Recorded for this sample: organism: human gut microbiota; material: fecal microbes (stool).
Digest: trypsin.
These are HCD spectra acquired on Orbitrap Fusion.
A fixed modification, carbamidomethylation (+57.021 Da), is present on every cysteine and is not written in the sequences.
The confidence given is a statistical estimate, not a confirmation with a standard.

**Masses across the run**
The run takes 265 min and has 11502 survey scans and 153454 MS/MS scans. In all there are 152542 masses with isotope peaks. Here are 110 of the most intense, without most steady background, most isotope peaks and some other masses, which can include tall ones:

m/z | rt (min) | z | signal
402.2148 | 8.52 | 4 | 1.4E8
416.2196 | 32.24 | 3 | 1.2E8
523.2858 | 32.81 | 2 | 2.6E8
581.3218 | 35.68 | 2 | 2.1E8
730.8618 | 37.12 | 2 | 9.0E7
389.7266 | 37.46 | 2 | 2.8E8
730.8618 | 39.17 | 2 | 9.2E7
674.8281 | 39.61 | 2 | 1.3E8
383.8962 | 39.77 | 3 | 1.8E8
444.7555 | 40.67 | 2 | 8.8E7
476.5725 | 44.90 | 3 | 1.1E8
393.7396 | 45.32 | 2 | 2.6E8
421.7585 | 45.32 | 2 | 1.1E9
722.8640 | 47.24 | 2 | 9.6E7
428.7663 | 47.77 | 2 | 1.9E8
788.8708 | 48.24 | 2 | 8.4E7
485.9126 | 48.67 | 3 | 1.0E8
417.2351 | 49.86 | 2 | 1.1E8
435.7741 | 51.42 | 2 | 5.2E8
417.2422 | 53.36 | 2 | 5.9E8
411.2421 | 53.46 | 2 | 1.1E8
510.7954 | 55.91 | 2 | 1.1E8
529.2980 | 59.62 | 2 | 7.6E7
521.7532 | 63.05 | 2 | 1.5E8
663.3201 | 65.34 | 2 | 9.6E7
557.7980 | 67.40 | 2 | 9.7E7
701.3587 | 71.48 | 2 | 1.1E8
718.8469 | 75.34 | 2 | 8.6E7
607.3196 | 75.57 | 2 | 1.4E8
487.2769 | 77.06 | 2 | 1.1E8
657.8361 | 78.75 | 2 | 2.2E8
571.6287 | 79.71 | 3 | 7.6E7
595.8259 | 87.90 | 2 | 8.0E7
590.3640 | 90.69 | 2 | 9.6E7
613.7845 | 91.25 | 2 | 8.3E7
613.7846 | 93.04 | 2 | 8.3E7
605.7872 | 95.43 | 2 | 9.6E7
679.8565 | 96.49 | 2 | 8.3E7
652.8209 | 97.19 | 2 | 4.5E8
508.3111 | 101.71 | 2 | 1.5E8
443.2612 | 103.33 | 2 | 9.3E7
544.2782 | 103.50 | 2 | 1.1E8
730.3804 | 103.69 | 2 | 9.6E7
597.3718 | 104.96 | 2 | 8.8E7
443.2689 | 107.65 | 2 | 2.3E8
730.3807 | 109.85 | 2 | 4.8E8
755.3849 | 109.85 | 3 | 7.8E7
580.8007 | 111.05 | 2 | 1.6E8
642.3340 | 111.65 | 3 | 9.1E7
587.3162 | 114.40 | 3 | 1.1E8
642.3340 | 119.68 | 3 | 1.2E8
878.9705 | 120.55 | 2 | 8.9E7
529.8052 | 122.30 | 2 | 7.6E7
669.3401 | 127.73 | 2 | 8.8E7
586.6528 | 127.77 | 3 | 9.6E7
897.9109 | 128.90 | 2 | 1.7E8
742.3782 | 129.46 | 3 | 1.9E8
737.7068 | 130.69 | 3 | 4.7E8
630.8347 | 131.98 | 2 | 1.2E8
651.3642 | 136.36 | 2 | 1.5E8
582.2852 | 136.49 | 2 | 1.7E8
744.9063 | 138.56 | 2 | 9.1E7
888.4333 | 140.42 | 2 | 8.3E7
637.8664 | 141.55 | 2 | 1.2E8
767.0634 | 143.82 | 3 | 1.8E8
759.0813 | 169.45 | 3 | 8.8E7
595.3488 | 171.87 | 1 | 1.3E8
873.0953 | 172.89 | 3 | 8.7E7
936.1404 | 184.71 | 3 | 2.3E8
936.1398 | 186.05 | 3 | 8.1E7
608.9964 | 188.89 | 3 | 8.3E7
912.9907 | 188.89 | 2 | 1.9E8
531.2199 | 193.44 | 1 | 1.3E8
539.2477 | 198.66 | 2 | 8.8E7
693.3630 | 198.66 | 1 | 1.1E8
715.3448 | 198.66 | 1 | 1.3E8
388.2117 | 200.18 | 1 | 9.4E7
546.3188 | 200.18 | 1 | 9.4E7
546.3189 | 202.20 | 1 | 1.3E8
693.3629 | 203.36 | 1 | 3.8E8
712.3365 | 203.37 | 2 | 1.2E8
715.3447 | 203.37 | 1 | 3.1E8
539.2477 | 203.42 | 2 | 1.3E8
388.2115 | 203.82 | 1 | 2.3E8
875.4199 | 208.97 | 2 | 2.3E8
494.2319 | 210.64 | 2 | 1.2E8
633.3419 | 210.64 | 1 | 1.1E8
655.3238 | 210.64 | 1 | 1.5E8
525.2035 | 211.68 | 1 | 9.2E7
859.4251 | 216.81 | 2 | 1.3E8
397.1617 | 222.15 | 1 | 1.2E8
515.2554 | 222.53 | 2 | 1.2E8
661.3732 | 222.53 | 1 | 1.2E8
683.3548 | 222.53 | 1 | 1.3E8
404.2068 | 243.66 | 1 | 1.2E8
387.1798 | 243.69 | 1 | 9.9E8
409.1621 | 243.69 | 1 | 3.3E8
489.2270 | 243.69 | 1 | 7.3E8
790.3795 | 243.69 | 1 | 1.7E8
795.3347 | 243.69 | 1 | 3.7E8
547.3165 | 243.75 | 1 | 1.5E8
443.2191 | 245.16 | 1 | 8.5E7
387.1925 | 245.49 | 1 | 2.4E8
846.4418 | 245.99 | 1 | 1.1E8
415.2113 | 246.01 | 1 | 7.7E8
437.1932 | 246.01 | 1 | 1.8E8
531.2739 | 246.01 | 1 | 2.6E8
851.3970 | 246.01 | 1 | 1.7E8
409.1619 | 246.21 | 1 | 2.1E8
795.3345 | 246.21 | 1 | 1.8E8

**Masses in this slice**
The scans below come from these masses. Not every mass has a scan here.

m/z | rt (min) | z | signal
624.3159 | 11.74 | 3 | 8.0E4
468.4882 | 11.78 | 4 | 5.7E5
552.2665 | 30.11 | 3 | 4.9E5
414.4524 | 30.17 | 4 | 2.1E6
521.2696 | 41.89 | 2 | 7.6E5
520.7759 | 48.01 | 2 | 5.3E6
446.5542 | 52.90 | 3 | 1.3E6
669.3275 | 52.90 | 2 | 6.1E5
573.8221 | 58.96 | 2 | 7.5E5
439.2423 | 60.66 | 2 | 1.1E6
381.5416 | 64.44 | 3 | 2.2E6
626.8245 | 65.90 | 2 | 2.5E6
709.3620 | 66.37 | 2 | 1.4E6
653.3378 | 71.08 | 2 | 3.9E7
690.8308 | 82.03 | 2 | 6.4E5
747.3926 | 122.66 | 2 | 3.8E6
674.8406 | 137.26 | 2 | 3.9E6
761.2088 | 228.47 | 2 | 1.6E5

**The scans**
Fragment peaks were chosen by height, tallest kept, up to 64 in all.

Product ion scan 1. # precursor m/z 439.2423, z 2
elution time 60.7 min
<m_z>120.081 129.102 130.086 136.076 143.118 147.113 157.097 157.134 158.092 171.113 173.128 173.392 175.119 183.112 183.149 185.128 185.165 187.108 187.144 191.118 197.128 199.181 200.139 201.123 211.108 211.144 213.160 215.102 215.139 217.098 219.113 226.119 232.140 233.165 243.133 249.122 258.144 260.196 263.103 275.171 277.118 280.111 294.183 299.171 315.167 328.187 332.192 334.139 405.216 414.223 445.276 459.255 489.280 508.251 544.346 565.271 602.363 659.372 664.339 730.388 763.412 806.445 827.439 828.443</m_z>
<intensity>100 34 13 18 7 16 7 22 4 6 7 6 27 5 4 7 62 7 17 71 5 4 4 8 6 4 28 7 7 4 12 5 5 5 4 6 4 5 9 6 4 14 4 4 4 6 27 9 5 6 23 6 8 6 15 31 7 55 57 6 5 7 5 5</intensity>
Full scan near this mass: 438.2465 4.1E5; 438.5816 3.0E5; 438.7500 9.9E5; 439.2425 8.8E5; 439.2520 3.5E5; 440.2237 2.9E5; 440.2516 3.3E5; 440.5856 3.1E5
Call: AFDVLGQK [99%]
Annotated peaks: 120.081 -> imm. F; 129.102 -> y1-H2O; 130.086 -> y1-NH3; 143.118 -> internal-LG-CO; 147.113 -> y1; 171.113 -> internal-LG; 185.165 -> internal-VL-CO; 187.108 -> internal-DV-CO; 191.118 -> a2; 213.160 -> internal-VL; 215.102 -> internal-DV; 219.113 -> b2; 258.144 -> y2-NH3; 263.103 -> internal-FD; 275.171 -> y2; 299.171 -> internal-LGQ; 315.167 -> y3-NH3; 328.187 -> internal-DVL; 332.192 -> y3; 334.139 -> b3; 445.276 -> y4; 544.346 -> y5; 659.372 -> y6; 806.445 -> y7

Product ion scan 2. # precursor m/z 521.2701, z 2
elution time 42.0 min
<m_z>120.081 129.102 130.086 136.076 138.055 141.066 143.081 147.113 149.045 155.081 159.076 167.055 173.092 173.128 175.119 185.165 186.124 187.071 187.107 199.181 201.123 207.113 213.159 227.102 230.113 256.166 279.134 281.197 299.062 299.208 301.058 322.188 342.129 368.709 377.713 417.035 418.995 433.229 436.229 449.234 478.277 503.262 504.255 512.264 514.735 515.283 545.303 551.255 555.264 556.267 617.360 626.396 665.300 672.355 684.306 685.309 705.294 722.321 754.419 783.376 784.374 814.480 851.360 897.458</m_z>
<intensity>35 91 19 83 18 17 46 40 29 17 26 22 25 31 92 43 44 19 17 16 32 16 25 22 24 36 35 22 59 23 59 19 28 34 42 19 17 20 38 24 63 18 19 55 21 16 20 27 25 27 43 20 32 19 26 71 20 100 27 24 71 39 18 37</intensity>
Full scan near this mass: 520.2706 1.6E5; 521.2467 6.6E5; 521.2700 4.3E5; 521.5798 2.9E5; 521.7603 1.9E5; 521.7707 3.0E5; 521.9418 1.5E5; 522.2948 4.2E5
Call: GTEHTDIIR [98%]
Annotated peaks: 141.066 -> b2-H2O; 159.076 -> b2; 175.119 -> y1; 368.709 -> y6-H2O(2+); 377.713 -> y6(2+); 433.229 -> y7-H2O(2+); 512.264 -> prec-H2O(2+); 617.360 -> y5; 754.419 -> y6

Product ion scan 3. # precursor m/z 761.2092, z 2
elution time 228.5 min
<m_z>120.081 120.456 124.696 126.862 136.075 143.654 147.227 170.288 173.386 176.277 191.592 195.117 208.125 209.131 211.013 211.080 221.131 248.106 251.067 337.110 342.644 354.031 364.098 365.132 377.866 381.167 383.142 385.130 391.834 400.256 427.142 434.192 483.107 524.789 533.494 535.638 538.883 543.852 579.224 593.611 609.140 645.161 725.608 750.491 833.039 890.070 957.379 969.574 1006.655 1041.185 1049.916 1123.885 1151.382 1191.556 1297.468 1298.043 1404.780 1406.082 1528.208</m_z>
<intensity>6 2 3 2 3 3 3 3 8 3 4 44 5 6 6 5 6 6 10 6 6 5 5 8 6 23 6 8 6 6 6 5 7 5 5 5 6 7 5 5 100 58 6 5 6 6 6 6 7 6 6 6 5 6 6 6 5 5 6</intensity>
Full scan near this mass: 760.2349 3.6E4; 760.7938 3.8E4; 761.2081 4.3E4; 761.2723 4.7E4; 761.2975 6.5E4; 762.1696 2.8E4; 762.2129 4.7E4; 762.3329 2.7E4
Call: no reliable match

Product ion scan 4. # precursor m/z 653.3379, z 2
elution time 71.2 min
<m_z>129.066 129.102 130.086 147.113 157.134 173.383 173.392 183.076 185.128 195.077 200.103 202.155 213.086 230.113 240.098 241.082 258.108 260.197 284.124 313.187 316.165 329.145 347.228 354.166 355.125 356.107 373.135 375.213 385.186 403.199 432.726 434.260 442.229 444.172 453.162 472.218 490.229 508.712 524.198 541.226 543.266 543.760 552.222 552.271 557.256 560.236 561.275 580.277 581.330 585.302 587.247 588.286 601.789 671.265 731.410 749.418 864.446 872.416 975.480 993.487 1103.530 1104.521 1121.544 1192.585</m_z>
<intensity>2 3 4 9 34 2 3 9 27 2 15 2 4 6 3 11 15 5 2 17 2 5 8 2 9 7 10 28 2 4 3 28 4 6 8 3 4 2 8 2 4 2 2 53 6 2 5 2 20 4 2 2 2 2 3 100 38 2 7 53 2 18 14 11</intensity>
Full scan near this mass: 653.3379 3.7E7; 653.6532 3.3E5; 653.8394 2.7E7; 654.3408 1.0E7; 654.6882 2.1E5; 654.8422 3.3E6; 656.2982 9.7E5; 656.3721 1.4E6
Call: LAQEDPAFSSIK [99%]
Annotated peaks: 129.102 -> y1-H2O; 130.086 -> y1-NH3; 147.113 -> y1; 157.134 -> a2; 185.128 -> b2; 200.103 -> internal-AQ; 213.086 -> internal-DP; 230.113 -> internal-QE-CO; 240.098 -> internal-QE-H2O; 258.108 -> internal-QE; 260.197 -> y2; 284.124 -> internal-DPA; 313.187 -> b3; 316.165 -> internal-PAF; 329.145 -> internal-AQE; 347.228 -> y3; 355.125 -> internal-QED-H2O; 373.135 -> internal-QED; 375.213 -> y7(2+); 403.199 -> internal-PAFS; 432.726 -> y8(2+); 434.260 -> y4; 442.229 -> b4; 444.172 -> internal-AQED; 490.229 -> internal-PAFSS; 552.271 -> y10-H2O(2+); 557.256 -> b5; 561.275 -> y10(2+); 581.330 -> y5; 588.286 -> y11-NH3(2+); 731.410 -> y7-H2O; 749.418 -> y7; 864.446 -> y8; 872.416 -> b8; 975.480 -> y9-H2O; 993.487 -> y9; 1103.530 -> y10-H2O; 1104.521 -> y10-NH3; 1121.544 -> y10; 1192.585 -> y11

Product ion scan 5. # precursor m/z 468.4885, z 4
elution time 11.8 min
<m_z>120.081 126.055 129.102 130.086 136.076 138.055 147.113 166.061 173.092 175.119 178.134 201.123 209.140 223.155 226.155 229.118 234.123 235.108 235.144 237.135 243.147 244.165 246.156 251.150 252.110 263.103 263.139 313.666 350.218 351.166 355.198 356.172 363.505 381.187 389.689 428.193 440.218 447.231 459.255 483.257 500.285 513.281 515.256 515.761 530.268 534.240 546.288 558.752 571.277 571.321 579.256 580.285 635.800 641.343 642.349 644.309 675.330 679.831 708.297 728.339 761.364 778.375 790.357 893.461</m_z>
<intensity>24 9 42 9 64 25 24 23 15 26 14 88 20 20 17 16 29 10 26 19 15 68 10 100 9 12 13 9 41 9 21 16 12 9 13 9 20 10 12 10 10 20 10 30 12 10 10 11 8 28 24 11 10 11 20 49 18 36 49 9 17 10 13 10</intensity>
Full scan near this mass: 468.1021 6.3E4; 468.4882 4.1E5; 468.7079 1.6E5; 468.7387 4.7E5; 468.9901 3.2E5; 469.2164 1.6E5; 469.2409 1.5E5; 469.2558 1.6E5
Call: LHVYAGAEHNHAAQQPK [99%]
Annotated peaks: 129.102 -> y1-H2O; 130.086 -> y1-NH3; 136.076 -> imm. Y; 147.113 -> y1; 209.140 -> internal-HV-CO; 223.155 -> a2; 226.155 -> y2-H2O; 235.108 -> internal-YA; 235.144 -> internal-VY-CO; 237.135 -> internal-HV; 244.165 -> y2; 251.150 -> b2; 252.110 -> internal-HN; 263.139 -> internal-VY; 350.218 -> b3; 355.198 -> y3-NH3; 381.187 -> y14(4+); 440.218 -> y16(4+); 447.231 -> y8(2+); 483.257 -> y4-NH3; 500.285 -> y4; 513.281 -> b4; 515.761 -> y9(2+); 571.277 -> y10-H2O(2+); 571.321 -> y5; 580.285 -> y10(2+); 635.800 -> y12-NH3(2+); 641.343 -> b6; 644.309 -> y12(2+); 679.831 -> y13(2+); 761.364 -> y14(2+); 893.461 -> y8

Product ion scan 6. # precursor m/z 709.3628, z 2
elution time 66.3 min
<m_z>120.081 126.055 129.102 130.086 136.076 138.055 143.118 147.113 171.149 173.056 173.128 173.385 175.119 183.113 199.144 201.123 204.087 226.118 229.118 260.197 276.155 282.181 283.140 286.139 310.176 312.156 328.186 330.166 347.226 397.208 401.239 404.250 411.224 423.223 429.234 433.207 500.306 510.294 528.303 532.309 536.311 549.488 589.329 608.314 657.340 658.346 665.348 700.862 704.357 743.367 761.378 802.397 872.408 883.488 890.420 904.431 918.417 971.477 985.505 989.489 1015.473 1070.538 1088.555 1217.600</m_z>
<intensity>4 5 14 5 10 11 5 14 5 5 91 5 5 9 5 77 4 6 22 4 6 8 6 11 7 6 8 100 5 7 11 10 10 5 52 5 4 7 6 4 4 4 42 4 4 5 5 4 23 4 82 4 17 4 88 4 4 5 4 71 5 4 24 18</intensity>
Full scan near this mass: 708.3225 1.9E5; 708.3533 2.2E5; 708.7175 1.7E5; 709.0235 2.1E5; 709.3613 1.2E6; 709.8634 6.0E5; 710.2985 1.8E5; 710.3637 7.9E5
Call: SIEVVEGDGGAGSIK [99%]
Annotated peaks: 129.102 -> y1-H2O; 130.086 -> y1-NH3; 147.113 -> y1; 171.149 -> internal-VV-CO; 173.056 -> internal-GD; 173.128 -> a2; 183.113 -> b2-H2O; 199.144 -> internal-VV; 201.123 -> b2; 229.118 -> internal-EV; 260.197 -> y2; 286.139 -> internal-VEG; 310.176 -> internal-EVV-H2O; 312.156 -> b3-H2O; 328.186 -> internal-EVV; 330.166 -> b3; 347.226 -> y3; 401.239 -> a4; 404.250 -> y4; 411.224 -> b4-H2O; 429.234 -> b4; 500.306 -> a5; 510.294 -> b5-H2O; 528.303 -> b5; 532.309 -> y6; 589.329 -> y7; 657.340 -> b6; 704.357 -> y8; 743.367 -> y9-H2O; 761.378 -> y9; 872.408 -> y10-H2O; 890.420 -> y10; 971.477 -> y11-H2O; 989.489 -> y11; 1070.538 -> y12-H2O; 1088.555 -> y12; 1217.600 -> y13

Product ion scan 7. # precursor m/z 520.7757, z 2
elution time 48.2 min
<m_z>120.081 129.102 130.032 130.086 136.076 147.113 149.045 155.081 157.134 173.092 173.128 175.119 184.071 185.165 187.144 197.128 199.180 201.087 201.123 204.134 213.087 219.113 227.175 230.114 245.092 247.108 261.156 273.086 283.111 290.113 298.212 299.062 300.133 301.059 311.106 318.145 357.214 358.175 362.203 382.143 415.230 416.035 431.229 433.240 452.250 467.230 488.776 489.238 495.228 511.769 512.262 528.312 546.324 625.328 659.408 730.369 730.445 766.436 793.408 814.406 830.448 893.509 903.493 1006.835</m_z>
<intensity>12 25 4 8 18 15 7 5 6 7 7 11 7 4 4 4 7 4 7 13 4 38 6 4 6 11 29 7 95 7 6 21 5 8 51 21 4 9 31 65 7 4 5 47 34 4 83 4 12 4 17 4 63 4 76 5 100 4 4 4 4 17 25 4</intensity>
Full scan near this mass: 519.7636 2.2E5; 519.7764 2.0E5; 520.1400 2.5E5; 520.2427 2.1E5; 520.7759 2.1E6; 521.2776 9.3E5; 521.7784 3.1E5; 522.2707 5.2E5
Call: M(+15.99)YAIIATGGK [99%]
Annotated peaks: 129.102 -> y1-H2O; 130.086 -> y1-NH3; 136.076 -> imm. Y; 147.113 -> y1; 155.081 -> internal-AT-H2O; 173.092 -> internal-AT; 199.180 -> internal-II-CO; 204.134 -> y2; 227.175 -> internal-II; 230.114 -> internal-ATG; 247.108 -> b2-CH4SO; 261.156 -> y3; 283.111 -> a2; 298.212 -> internal-AII; 311.106 -> b2; 318.145 -> b3-CH4SO; 357.214 -> y8-NH3(2+); 362.203 -> y4; 382.143 -> b3; 415.230 -> y5-H2O; 431.229 -> b4-CH4SO; 433.240 -> y5; 467.230 -> a4; 488.776 -> prec-CH4SO(2+); 495.228 -> b4; 511.769 -> prec-H2O(2+); 512.262 -> prec-NH3(2+); 528.312 -> y6-H2O; 546.324 -> y6; 659.408 -> y7; 730.445 -> y8; 893.509 -> y9

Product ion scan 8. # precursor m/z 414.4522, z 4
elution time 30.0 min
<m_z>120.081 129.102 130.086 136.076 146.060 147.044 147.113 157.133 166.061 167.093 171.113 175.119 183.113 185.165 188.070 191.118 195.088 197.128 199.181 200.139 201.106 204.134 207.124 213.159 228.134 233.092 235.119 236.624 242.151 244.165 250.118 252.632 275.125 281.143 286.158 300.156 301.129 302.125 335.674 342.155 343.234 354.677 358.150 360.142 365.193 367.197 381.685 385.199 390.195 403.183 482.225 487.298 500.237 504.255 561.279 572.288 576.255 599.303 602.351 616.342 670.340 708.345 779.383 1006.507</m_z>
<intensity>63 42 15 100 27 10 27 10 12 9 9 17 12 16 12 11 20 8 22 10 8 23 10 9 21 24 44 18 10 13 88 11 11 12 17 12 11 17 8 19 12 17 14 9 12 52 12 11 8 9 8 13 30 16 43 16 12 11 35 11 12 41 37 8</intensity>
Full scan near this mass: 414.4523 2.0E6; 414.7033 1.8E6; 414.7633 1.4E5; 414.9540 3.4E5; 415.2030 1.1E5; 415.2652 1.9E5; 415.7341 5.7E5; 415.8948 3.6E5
Call: NYPHHGAVAFGH(+15.99)FGK [45%]
Annotated peaks: 120.081 -> imm. F; 129.102 -> y1-H2O; 130.086 -> y1-NH3; 136.076 -> imm. Y; 147.113 -> y1; 167.093 -> internal-HG-CO; 171.113 -> internal-AV; 195.088 -> internal-HG; 204.134 -> y2; 207.124 -> internal-PH-CO; 228.134 -> internal-GAV; 235.119 -> internal-PH; 242.151 -> internal-AVA; 250.118 -> a2; 252.632 -> y4(2+); 275.125 -> internal-HH; 281.143 -> y5(2+); 301.129 -> internal-H(+15.99)F; 354.677 -> y6(2+); 358.150 -> internal-FGH(+15.99); 365.193 -> internal-HGAV; 381.685 -> y7-NH3(2+); 390.195 -> y7(2+); 403.183 -> internal-HHGA; 500.237 -> internal-PHHGA; 504.255 -> y4; 561.279 -> y5; 572.288 -> y11(2+); 599.303 -> internal-PHHGAV; 708.345 -> y6; 779.383 -> y7; 1006.507 -> y10

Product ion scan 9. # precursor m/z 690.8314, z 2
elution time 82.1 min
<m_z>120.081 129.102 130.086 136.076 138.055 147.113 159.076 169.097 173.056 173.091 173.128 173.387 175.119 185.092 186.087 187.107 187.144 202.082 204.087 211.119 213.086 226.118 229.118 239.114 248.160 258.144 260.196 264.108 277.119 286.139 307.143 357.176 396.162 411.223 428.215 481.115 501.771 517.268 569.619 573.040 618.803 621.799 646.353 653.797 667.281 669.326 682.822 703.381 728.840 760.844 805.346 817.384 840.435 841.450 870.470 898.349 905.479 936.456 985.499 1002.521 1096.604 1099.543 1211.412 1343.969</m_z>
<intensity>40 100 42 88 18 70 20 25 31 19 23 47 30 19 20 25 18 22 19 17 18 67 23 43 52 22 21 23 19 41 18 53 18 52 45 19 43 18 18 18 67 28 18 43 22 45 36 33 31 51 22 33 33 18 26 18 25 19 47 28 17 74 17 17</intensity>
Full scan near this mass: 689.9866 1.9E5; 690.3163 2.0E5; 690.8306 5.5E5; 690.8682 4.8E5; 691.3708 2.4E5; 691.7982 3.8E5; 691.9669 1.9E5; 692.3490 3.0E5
Call: (+43.01)-THNDGVFGVYTK [90%]
Annotated peaks: 120.081 -> imm. F; 129.102 -> y1-H2O; 130.086 -> y1-NH3; 136.076 -> imm. Y; 147.113 -> y1; 248.160 -> y2; 264.108 -> b2-H2O; 396.162 -> b3; 411.223 -> y3; 618.803 -> y11(2+); 667.281 -> b6; 870.470 -> y8; 985.499 -> y9; 1099.543 -> y10

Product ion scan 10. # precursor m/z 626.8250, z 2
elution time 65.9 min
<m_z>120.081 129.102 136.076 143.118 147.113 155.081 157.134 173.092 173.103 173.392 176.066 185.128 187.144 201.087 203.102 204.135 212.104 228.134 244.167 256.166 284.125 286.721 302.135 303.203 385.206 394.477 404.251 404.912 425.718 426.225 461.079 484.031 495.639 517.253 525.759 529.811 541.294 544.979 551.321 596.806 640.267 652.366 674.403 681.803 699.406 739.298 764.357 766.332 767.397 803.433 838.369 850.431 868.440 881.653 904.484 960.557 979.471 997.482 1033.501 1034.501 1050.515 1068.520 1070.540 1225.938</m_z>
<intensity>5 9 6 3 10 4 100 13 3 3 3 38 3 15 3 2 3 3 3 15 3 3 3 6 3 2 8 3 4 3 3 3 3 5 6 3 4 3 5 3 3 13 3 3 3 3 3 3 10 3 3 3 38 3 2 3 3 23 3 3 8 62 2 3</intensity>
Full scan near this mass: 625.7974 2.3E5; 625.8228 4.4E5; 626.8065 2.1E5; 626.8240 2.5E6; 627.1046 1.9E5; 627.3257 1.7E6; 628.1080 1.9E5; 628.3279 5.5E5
Call: AIAETDTFTGVK [99%]
Annotated peaks: 120.081 -> imm. F; 129.102 -> y1-H2O; 147.113 -> y1; 157.134 -> a2; 173.092 -> internal-AE-CO; 185.128 -> b2; 201.087 -> internal-AE; 256.166 -> b3; 284.125 -> internal-AET-H2O; 302.135 -> internal-AET; 303.203 -> y3; 385.206 -> b4; 404.251 -> y4; 425.718 -> y8-H2O(2+); 525.759 -> y10-H2O(2+); 551.321 -> y5; 652.366 -> y6; 767.397 -> y7; 850.431 -> y8-H2O; 868.440 -> y8; 979.471 -> y9-H2O; 997.482 -> y9; 1050.515 -> y10-H2O; 1068.520 -> y10

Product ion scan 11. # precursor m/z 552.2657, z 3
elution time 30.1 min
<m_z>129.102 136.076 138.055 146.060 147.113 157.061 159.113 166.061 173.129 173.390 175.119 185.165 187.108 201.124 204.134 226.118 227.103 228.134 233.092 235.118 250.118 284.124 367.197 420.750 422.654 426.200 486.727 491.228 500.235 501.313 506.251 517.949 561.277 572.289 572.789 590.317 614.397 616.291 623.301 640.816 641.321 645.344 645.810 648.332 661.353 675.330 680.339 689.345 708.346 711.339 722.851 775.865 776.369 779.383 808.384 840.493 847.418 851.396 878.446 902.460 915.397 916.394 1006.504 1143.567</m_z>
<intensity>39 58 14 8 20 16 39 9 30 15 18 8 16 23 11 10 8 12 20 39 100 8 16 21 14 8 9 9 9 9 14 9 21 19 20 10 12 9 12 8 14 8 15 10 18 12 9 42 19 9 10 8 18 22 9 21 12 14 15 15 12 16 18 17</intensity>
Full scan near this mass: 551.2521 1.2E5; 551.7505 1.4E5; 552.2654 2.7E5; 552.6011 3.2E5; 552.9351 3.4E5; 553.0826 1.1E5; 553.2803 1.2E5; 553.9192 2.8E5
Call: NYPHHGAVAFGH(+15.99)FGK [45%]
Annotated peaks: 129.102 -> y1-H2O; 136.076 -> imm. Y; 147.113 -> y1; 187.108 -> y2-NH3; 204.134 -> y2; 228.134 -> internal-GAV; 250.118 -> a2; 500.235 -> internal-PHHGA; 561.277 -> y5; 572.289 -> y11(2+); 572.789 -> y11(2+) 13C; 640.816 -> y12(2+); 689.345 -> y13(2+); 708.346 -> y6; 779.383 -> y7; 878.446 -> y8; 1006.504 -> y10; 1143.567 -> y11

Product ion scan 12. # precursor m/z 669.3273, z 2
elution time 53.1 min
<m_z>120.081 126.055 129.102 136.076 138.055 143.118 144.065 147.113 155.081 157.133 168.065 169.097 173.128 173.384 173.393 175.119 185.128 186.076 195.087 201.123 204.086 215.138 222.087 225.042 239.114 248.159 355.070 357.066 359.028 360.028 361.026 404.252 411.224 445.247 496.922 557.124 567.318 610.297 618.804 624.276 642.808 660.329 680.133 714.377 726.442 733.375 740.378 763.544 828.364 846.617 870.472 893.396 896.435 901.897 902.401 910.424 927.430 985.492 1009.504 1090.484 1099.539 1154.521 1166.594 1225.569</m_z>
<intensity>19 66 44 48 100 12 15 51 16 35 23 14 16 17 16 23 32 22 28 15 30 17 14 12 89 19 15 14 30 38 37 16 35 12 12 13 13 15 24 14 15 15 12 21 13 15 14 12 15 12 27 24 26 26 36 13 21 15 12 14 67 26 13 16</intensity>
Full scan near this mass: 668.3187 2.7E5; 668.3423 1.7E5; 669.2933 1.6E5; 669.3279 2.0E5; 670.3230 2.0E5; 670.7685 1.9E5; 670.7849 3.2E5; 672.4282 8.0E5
Against scan 9, this peptide measures about 43.01 Da lighter. Recurring here: that scan's y1, y2, y3, y8, y9, y10 and y11(2+). Shifted by that mass: that scan's b6 to 624.276.
Call: THNDGVFGVYTK [99%]
Annotated peaks: 120.081 -> imm. F; 129.102 -> y1-H2O; 136.076 -> imm. Y; 147.113 -> y1; 239.114 -> b2; 248.159 -> y2; 411.224 -> y3; 567.318 -> y5; 610.297 -> y11-NH3(2+); 618.804 -> y11(2+); 624.276 -> b6; 660.329 -> prec-H2O(2+); 714.377 -> y6; 828.364 -> b8; 870.472 -> y8; 927.430 -> b9; 985.492 -> y9; 1090.484 -> b10; 1099.539 -> y10

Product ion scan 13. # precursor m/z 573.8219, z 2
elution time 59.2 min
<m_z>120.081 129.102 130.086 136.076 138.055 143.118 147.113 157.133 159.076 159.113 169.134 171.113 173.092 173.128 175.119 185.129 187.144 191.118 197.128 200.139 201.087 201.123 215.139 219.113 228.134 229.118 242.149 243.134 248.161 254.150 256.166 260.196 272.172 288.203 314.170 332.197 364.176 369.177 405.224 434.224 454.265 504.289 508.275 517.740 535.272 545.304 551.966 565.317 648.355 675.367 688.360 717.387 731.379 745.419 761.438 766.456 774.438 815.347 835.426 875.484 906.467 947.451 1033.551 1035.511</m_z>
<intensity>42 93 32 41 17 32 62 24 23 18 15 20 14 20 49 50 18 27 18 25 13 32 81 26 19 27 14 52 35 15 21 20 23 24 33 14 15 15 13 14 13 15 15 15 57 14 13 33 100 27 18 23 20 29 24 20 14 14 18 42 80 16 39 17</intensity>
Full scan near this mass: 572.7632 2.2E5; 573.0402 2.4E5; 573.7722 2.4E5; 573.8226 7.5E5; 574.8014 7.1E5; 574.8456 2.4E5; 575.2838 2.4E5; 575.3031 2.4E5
Call: LGTNIITGETK [99%]
Annotated peaks: 129.102 -> y1-H2O; 130.086 -> y1-NH3; 143.118 -> a2; 147.113 -> y1; 171.113 -> b2; 248.161 -> y2; 254.150 -> b3-H2O; 369.177 -> b4-NH3; 434.224 -> y4; 508.275 -> y10-H2O(2+); 535.272 -> y5; 648.355 -> y6; 761.438 -> y7; 875.484 -> y8; 1033.551 -> y10
Looks chimeric with: LEAFNPGSSVK, 2+, precursor 574.80. Ions: 243.134 -> b2; 314.170 -> b3; 688.360 -> y7; 835.426 -> y8; 906.467 -> y9; 1035.511 -> y10

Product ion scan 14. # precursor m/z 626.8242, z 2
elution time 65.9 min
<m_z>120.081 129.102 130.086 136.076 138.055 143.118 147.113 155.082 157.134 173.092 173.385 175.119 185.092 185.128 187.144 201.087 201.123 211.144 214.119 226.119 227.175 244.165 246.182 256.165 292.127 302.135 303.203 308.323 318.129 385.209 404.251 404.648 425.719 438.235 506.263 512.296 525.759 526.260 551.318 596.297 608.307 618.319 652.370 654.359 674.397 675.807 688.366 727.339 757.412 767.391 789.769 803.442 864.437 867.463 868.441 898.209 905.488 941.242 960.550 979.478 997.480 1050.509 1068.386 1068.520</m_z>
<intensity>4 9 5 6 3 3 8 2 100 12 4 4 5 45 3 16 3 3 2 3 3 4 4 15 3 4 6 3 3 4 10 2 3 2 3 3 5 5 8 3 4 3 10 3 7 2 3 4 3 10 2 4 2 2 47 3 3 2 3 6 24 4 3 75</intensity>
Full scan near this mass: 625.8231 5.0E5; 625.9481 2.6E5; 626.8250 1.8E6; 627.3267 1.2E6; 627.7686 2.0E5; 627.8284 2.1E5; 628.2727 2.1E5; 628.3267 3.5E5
Same precursor as scan 10 and at about the same time. Shared peaks include that scan's y3, y4, y5, y6, y7, y8, y9 and y10.
Call: AIAETDTFTGVK [99%]
Annotated peaks: 120.081 -> imm. F; 129.102 -> y1-H2O; 130.086 -> y1-NH3; 147.113 -> y1; 157.134 -> a2; 173.092 -> internal-AE-CO; 185.128 -> b2; 201.087 -> internal-AE; 246.182 -> y2; 256.165 -> b3; 302.135 -> internal-AET; 303.203 -> y3; 318.129 -> internal-TDT; 385.209 -> b4; 404.251 -> y4; 425.719 -> y8-H2O(2+); 525.759 -> y10-H2O(2+); 526.260 -> y10-H2O(2+) 13C; 551.318 -> y5; 652.370 -> y6; 767.391 -> y7; 868.441 -> y8; 979.478 -> y9-H2O; 997.480 -> y9; 1050.509 -> y10-H2O; 1068.520 -> y10

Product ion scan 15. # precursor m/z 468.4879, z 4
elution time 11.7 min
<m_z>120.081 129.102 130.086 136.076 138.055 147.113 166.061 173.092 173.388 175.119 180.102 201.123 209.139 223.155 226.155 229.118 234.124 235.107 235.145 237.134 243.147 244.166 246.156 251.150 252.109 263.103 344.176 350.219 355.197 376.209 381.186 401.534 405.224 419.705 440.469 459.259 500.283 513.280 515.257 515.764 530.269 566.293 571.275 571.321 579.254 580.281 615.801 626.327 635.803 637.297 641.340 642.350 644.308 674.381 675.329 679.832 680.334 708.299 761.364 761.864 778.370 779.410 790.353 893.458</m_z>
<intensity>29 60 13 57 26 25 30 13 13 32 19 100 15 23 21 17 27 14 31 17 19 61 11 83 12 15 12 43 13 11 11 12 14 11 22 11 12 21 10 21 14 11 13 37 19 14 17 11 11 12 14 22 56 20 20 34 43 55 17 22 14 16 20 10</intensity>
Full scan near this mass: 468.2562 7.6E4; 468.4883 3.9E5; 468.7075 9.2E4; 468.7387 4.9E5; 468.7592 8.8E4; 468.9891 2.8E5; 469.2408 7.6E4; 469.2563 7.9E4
The same precursor as scan 5 and at about the same time. Recurring here: scan 5's y5, y8, y9(2+), y10(2+), y12(2+), y13(2+), y14(2+) and y14(4+).
Call: LHVYAGAEHNHAAQQPK [99%]
Annotated peaks: 129.102 -> y1-H2O; 130.086 -> y1-NH3; 136.076 -> imm. Y; 147.113 -> y1; 209.139 -> internal-HV-CO; 223.155 -> a2; 226.155 -> y2-H2O; 235.107 -> internal-YA; 237.134 -> internal-HV; 244.166 -> y2; 251.150 -> b2; 252.109 -> internal-HN; 344.176 -> y9(3+); 350.219 -> b3; 355.197 -> y3-NH3; 381.186 -> y14(4+); 500.283 -> y4; 513.280 -> b4; 515.764 -> y9(2+); 571.275 -> y10-H2O(2+); 571.321 -> y5; 580.281 -> y10(2+); 615.801 -> y11(2+); 635.803 -> y12-NH3(2+); 641.340 -> b6; 642.350 -> y6; 644.308 -> y12(2+); 679.832 -> y13(2+); 680.334 -> y13(2+) 13C; 761.364 -> y14(2+); 761.864 -> y14(2+) 13C; 779.410 -> y7; 893.458 -> y8

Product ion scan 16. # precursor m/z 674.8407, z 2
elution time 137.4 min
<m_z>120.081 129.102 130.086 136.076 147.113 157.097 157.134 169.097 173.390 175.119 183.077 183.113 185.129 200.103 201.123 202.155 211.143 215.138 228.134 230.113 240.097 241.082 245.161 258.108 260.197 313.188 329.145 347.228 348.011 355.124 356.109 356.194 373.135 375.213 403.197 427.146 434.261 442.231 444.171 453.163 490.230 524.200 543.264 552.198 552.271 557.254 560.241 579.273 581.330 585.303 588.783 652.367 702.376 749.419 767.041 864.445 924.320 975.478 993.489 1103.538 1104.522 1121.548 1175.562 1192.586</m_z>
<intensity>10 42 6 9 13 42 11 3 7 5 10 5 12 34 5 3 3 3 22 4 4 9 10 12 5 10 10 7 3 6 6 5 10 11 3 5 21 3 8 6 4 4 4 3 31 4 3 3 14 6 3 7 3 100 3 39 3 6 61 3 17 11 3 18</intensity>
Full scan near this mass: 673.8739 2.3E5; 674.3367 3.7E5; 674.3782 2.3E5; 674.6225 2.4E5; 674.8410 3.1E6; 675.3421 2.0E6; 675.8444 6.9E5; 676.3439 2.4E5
Relative to scan 4, this peptide measures about 43.01 Da heavier. Recurring here: scan 4's y4, y5, y7, y7(2+), y8, y9, y10 and y11. Moved by the same mass: scan 4's b2 to 228.134, b3 to 356.194.
Call: (+43.01)-LAQEDPAFSSIK [85%]
Annotated peaks: 120.081 -> imm. F; 129.102 -> a1; 130.086 -> y1-NH3; 147.113 -> y1; 157.097 -> b1; 169.097 -> internal-PA; 183.113 -> internal-SI-H2O; 200.103 -> internal-AQ; 201.123 -> internal-SI; 228.134 -> b2; 230.113 -> internal-QE-CO; 240.097 -> internal-QE-H2O; 258.108 -> internal-QE; 260.197 -> y2; 329.145 -> internal-AQE; 347.228 -> y3; 355.124 -> internal-QED-H2O; 356.194 -> b3; 373.135 -> internal-QED; 375.213 -> y7(2+); 403.197 -> internal-PAFS; 434.261 -> y4; 444.171 -> internal-AQED; 490.230 -> internal-PAFSS; 552.271 -> y10-H2O(2+); 581.330 -> y5; 652.367 -> y6; 749.419 -> y7; 864.445 -> y8; 975.478 -> y9-H2O; 993.489 -> y9; 1103.538 -> y10-H2O; 1104.522 -> y10-NH3; 1121.548 -> y10; 1175.562 -> y11-NH3; 1192.586 -> y11

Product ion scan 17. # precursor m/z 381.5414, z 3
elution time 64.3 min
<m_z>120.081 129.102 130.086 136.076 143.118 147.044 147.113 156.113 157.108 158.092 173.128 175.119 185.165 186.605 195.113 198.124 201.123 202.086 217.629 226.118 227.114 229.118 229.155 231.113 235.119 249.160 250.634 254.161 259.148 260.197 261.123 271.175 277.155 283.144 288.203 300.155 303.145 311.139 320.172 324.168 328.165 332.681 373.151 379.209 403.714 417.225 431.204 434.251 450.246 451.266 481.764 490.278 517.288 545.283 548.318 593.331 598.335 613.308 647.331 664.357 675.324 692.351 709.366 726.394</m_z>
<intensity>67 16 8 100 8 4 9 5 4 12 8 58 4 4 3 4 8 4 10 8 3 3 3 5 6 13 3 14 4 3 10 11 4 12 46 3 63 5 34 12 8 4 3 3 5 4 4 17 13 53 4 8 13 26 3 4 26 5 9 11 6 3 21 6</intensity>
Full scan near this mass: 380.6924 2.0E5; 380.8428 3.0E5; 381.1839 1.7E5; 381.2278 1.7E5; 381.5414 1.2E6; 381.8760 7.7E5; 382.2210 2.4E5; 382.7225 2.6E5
Call: none found

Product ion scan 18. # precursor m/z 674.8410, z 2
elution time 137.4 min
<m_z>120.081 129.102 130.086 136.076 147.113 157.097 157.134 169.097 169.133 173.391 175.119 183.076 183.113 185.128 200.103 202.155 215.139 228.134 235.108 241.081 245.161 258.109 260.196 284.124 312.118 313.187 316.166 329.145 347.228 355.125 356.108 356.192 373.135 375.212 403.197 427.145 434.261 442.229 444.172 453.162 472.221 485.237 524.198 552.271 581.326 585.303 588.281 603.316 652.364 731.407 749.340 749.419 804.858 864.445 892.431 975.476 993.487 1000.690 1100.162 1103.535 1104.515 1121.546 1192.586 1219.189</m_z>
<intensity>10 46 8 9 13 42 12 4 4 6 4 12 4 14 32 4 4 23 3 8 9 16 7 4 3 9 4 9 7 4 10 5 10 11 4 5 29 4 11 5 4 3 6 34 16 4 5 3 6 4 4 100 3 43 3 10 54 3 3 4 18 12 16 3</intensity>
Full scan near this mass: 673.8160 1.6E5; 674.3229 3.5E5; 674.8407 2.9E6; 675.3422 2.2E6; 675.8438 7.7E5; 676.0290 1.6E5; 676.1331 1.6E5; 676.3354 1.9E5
Same precursor as scan 16 and at about the same time. Shared peaks include scan 16's y5, y6, y7, y7(2+), y8, y9, y10 and y11.
Call: (+43.01)-LAQEDPAFSSIK [85%]
Annotated peaks: 120.081 -> imm. F; 129.102 -> a1; 130.086 -> y1-NH3; 147.113 -> y1; 157.097 -> b1; 169.097 -> internal-PA; 200.103 -> internal-AQ; 228.134 -> b2; 235.108 -> internal-FS; 258.109 -> internal-QE; 260.196 -> y2; 284.124 -> internal-DPA; 316.166 -> internal-PAF; 329.145 -> internal-AQE; 347.228 -> y3; 355.125 -> internal-QED-H2O; 356.192 -> b3; 373.135 -> internal-QED; 375.212 -> y7(2+); 403.197 -> internal-PAFS; 434.261 -> y4; 444.172 -> internal-AQED; 485.237 -> b4; 552.271 -> y10-H2O(2+); 581.326 -> y5; 588.281 -> y11-NH3(2+); 603.316 -> internal-PAFSSI; 652.364 -> y6; 731.407 -> y7-H2O; 749.419 -> y7; 864.445 -> y8; 975.476 -> y9-H2O; 993.487 -> y9; 1103.535 -> y10-H2O; 1104.515 -> y10-NH3; 1121.546 -> y10; 1192.586 -> y11

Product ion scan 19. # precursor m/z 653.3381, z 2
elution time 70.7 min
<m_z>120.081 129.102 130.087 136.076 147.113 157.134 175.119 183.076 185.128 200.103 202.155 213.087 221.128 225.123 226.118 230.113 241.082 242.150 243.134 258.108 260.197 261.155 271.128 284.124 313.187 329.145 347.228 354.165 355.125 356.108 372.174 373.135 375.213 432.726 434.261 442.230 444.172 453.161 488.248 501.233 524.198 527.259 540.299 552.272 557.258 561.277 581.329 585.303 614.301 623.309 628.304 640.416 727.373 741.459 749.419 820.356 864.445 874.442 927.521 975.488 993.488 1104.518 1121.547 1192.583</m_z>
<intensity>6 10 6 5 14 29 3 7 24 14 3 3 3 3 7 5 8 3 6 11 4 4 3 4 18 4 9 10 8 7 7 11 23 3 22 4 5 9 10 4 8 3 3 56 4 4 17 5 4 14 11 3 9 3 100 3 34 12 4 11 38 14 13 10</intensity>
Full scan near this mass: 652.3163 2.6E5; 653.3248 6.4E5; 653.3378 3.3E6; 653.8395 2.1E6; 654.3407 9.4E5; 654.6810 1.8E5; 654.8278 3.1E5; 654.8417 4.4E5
Same precursor as scan 4 and at about the same time. Recurring here: scan 4's y7, y7(2+), y8, y8(2+), y9, y10, y10(2+) and y11.
Call: LAQEDPAFSSIK [99%]
Annotated peaks: 120.081 -> imm. F; 129.102 -> y1-H2O; 130.087 -> y1-NH3; 147.113 -> y1; 157.134 -> a2; 185.128 -> b2; 200.103 -> internal-AQ; 213.087 -> internal-DP; 230.113 -> internal-QE-CO; 258.108 -> internal-QE; 260.197 -> y2; 284.124 -> internal-DPA; 313.187 -> b3; 329.145 -> internal-AQE; 347.228 -> y3; 355.125 -> internal-QED-H2O; 373.135 -> internal-QED; 375.213 -> y7(2+); 432.726 -> y8(2+); 434.261 -> y4; 442.230 -> b4; 444.172 -> internal-AQED; 488.248 -> y9-H2O(2+); 552.272 -> y10-H2O(2+); 557.258 -> b5; 561.277 -> y10(2+); 581.329 -> y5; 749.419 -> y7; 864.445 -> y8; 993.488 -> y9; 1104.518 -> y10-NH3; 1121.547 -> y10; 1192.583 -> y11

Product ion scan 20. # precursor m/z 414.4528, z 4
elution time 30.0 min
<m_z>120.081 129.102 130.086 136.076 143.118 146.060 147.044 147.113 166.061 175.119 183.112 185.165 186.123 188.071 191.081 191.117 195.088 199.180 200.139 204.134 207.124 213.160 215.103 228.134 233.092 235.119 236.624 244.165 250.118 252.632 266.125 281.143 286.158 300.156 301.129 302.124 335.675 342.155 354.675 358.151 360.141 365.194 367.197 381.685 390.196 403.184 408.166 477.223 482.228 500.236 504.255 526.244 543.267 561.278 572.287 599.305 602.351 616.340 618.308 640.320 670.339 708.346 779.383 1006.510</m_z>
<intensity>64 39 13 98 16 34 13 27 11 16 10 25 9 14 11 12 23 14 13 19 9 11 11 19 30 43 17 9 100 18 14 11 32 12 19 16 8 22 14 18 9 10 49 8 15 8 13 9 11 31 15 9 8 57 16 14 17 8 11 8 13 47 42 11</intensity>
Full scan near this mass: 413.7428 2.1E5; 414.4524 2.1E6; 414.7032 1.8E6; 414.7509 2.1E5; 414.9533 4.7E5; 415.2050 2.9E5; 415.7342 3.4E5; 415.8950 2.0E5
Call: NYPHHGAVAFGH(+15.99)FGK [45%]
Annotated peaks: 120.081 -> imm. F; 129.102 -> y1-H2O; 130.086 -> y1-NH3; 136.076 -> imm. Y; 147.113 -> y1; 186.123 -> y2-H2O; 195.088 -> internal-HG; 204.134 -> y2; 207.124 -> internal-PH-CO; 228.134 -> internal-GAV; 235.119 -> internal-PH; 250.118 -> a2; 252.632 -> y4(2+); 266.125 -> internal-HGA; 281.143 -> y5(2+); 301.129 -> internal-H(+15.99)F; 354.675 -> y6(2+); 358.151 -> internal-FGH(+15.99); 365.194 -> internal-HGAV; 381.685 -> y7-NH3(2+); 390.196 -> y7(2+); 403.184 -> internal-HHGA; 500.236 -> internal-PHHGA; 504.255 -> y4; 561.278 -> y5; 572.287 -> y11(2+); 599.305 -> internal-PHHGAV; 708.346 -> y6; 779.383 -> y7; 1006.510 -> y10

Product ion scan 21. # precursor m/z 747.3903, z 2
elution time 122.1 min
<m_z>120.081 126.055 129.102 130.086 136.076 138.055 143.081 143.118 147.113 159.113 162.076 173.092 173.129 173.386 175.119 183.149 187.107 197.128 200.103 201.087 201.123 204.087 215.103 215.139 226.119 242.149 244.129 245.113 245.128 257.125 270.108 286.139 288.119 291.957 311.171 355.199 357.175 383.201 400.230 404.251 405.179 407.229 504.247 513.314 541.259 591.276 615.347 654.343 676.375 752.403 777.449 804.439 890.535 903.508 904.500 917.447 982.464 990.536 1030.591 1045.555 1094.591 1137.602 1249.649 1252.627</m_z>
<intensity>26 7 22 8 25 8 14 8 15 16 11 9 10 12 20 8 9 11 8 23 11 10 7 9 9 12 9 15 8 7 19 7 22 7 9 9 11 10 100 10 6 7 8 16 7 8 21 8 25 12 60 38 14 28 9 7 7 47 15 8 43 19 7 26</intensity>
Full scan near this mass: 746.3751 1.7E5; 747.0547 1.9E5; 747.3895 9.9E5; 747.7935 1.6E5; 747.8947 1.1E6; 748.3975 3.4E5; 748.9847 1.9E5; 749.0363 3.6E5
Call: AAVDFSVQYIPQR [99%]
Annotated peaks: 120.081 -> imm. F; 136.076 -> imm. Y; 143.081 -> b2; 159.113 -> internal-SV-CO; 175.119 -> y1; 187.107 -> internal-SV; 215.103 -> internal-VD; 226.119 -> internal-PQ; 242.149 -> b3; 286.139 -> internal-AVD; 357.175 -> b4; 383.201 -> y3-NH3; 400.230 -> y3; 504.247 -> b5; 513.314 -> y4; 591.276 -> b6; 676.375 -> y5; 804.439 -> y6; 903.508 -> y7; 990.536 -> y8; 1137.602 -> y9; 1252.627 -> y10

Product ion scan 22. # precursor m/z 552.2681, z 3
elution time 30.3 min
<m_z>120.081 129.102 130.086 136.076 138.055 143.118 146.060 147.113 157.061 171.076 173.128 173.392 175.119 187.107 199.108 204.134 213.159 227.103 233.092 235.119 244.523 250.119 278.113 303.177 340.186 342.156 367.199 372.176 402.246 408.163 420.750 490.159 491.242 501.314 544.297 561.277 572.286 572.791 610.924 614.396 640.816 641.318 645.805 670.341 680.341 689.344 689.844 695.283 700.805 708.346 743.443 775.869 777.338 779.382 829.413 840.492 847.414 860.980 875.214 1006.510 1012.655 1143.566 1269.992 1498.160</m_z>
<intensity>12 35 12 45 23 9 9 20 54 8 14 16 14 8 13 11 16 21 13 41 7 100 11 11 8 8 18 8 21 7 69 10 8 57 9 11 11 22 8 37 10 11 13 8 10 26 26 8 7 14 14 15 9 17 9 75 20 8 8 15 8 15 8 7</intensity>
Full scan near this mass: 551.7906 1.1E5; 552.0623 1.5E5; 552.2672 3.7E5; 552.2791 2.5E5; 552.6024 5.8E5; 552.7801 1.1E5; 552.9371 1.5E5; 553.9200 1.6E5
Call: NYPHHGAVAFGH(+15.99)FGK [45%]
Annotated peaks: 120.081 -> imm. F; 129.102 -> y1-H2O; 130.086 -> y1-NH3; 136.076 -> imm. Y; 147.113 -> y1; 187.107 -> y2-NH3; 204.134 -> y2; 250.119 -> a2; 278.113 -> b2; 372.176 -> internal-PHH; 561.277 -> y5; 572.286 -> y11(2+); 640.816 -> y12(2+); 641.318 -> y12(2+) 13C; 689.344 -> y13(2+); 689.844 -> y13(2+) 13C; 708.346 -> y6; 777.338 -> b7; 779.382 -> y7; 1006.510 -> y10; 1143.566 -> y11

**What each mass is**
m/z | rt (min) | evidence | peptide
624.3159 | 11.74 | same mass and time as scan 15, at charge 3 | LHVYAGAEHNHAAQQPK
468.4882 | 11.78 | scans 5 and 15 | LHVYAGAEHNHAAQQPK
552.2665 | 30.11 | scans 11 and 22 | NYPHHGAVAFGH(+15.99)FGK (only a guess)
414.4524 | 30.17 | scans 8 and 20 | NYPHHGAVAFGH(+15.99)FGK (only a guess)
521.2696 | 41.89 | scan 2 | GTEHTDIIR
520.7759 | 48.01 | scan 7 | M(+15.99)YAIIATGGK
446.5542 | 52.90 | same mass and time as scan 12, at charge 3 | THNDGVFGVYTK
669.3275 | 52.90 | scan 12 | THNDGVFGVYTK
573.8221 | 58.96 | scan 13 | LGTNIITGETK
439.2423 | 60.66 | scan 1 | AFDVLGQK
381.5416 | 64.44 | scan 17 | unlabelled
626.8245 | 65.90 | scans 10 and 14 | AIAETDTFTGVK
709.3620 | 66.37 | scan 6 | SIEVVEGDGGAGSIK
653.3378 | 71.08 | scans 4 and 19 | LAQEDPAFSSIK
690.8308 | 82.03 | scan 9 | (+43.01)-THNDGVFGVYTK
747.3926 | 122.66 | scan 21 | AAVDFSVQYIPQR
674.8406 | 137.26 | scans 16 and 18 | (+43.01)-LAQEDPAFSSIK
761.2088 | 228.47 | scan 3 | unlabelled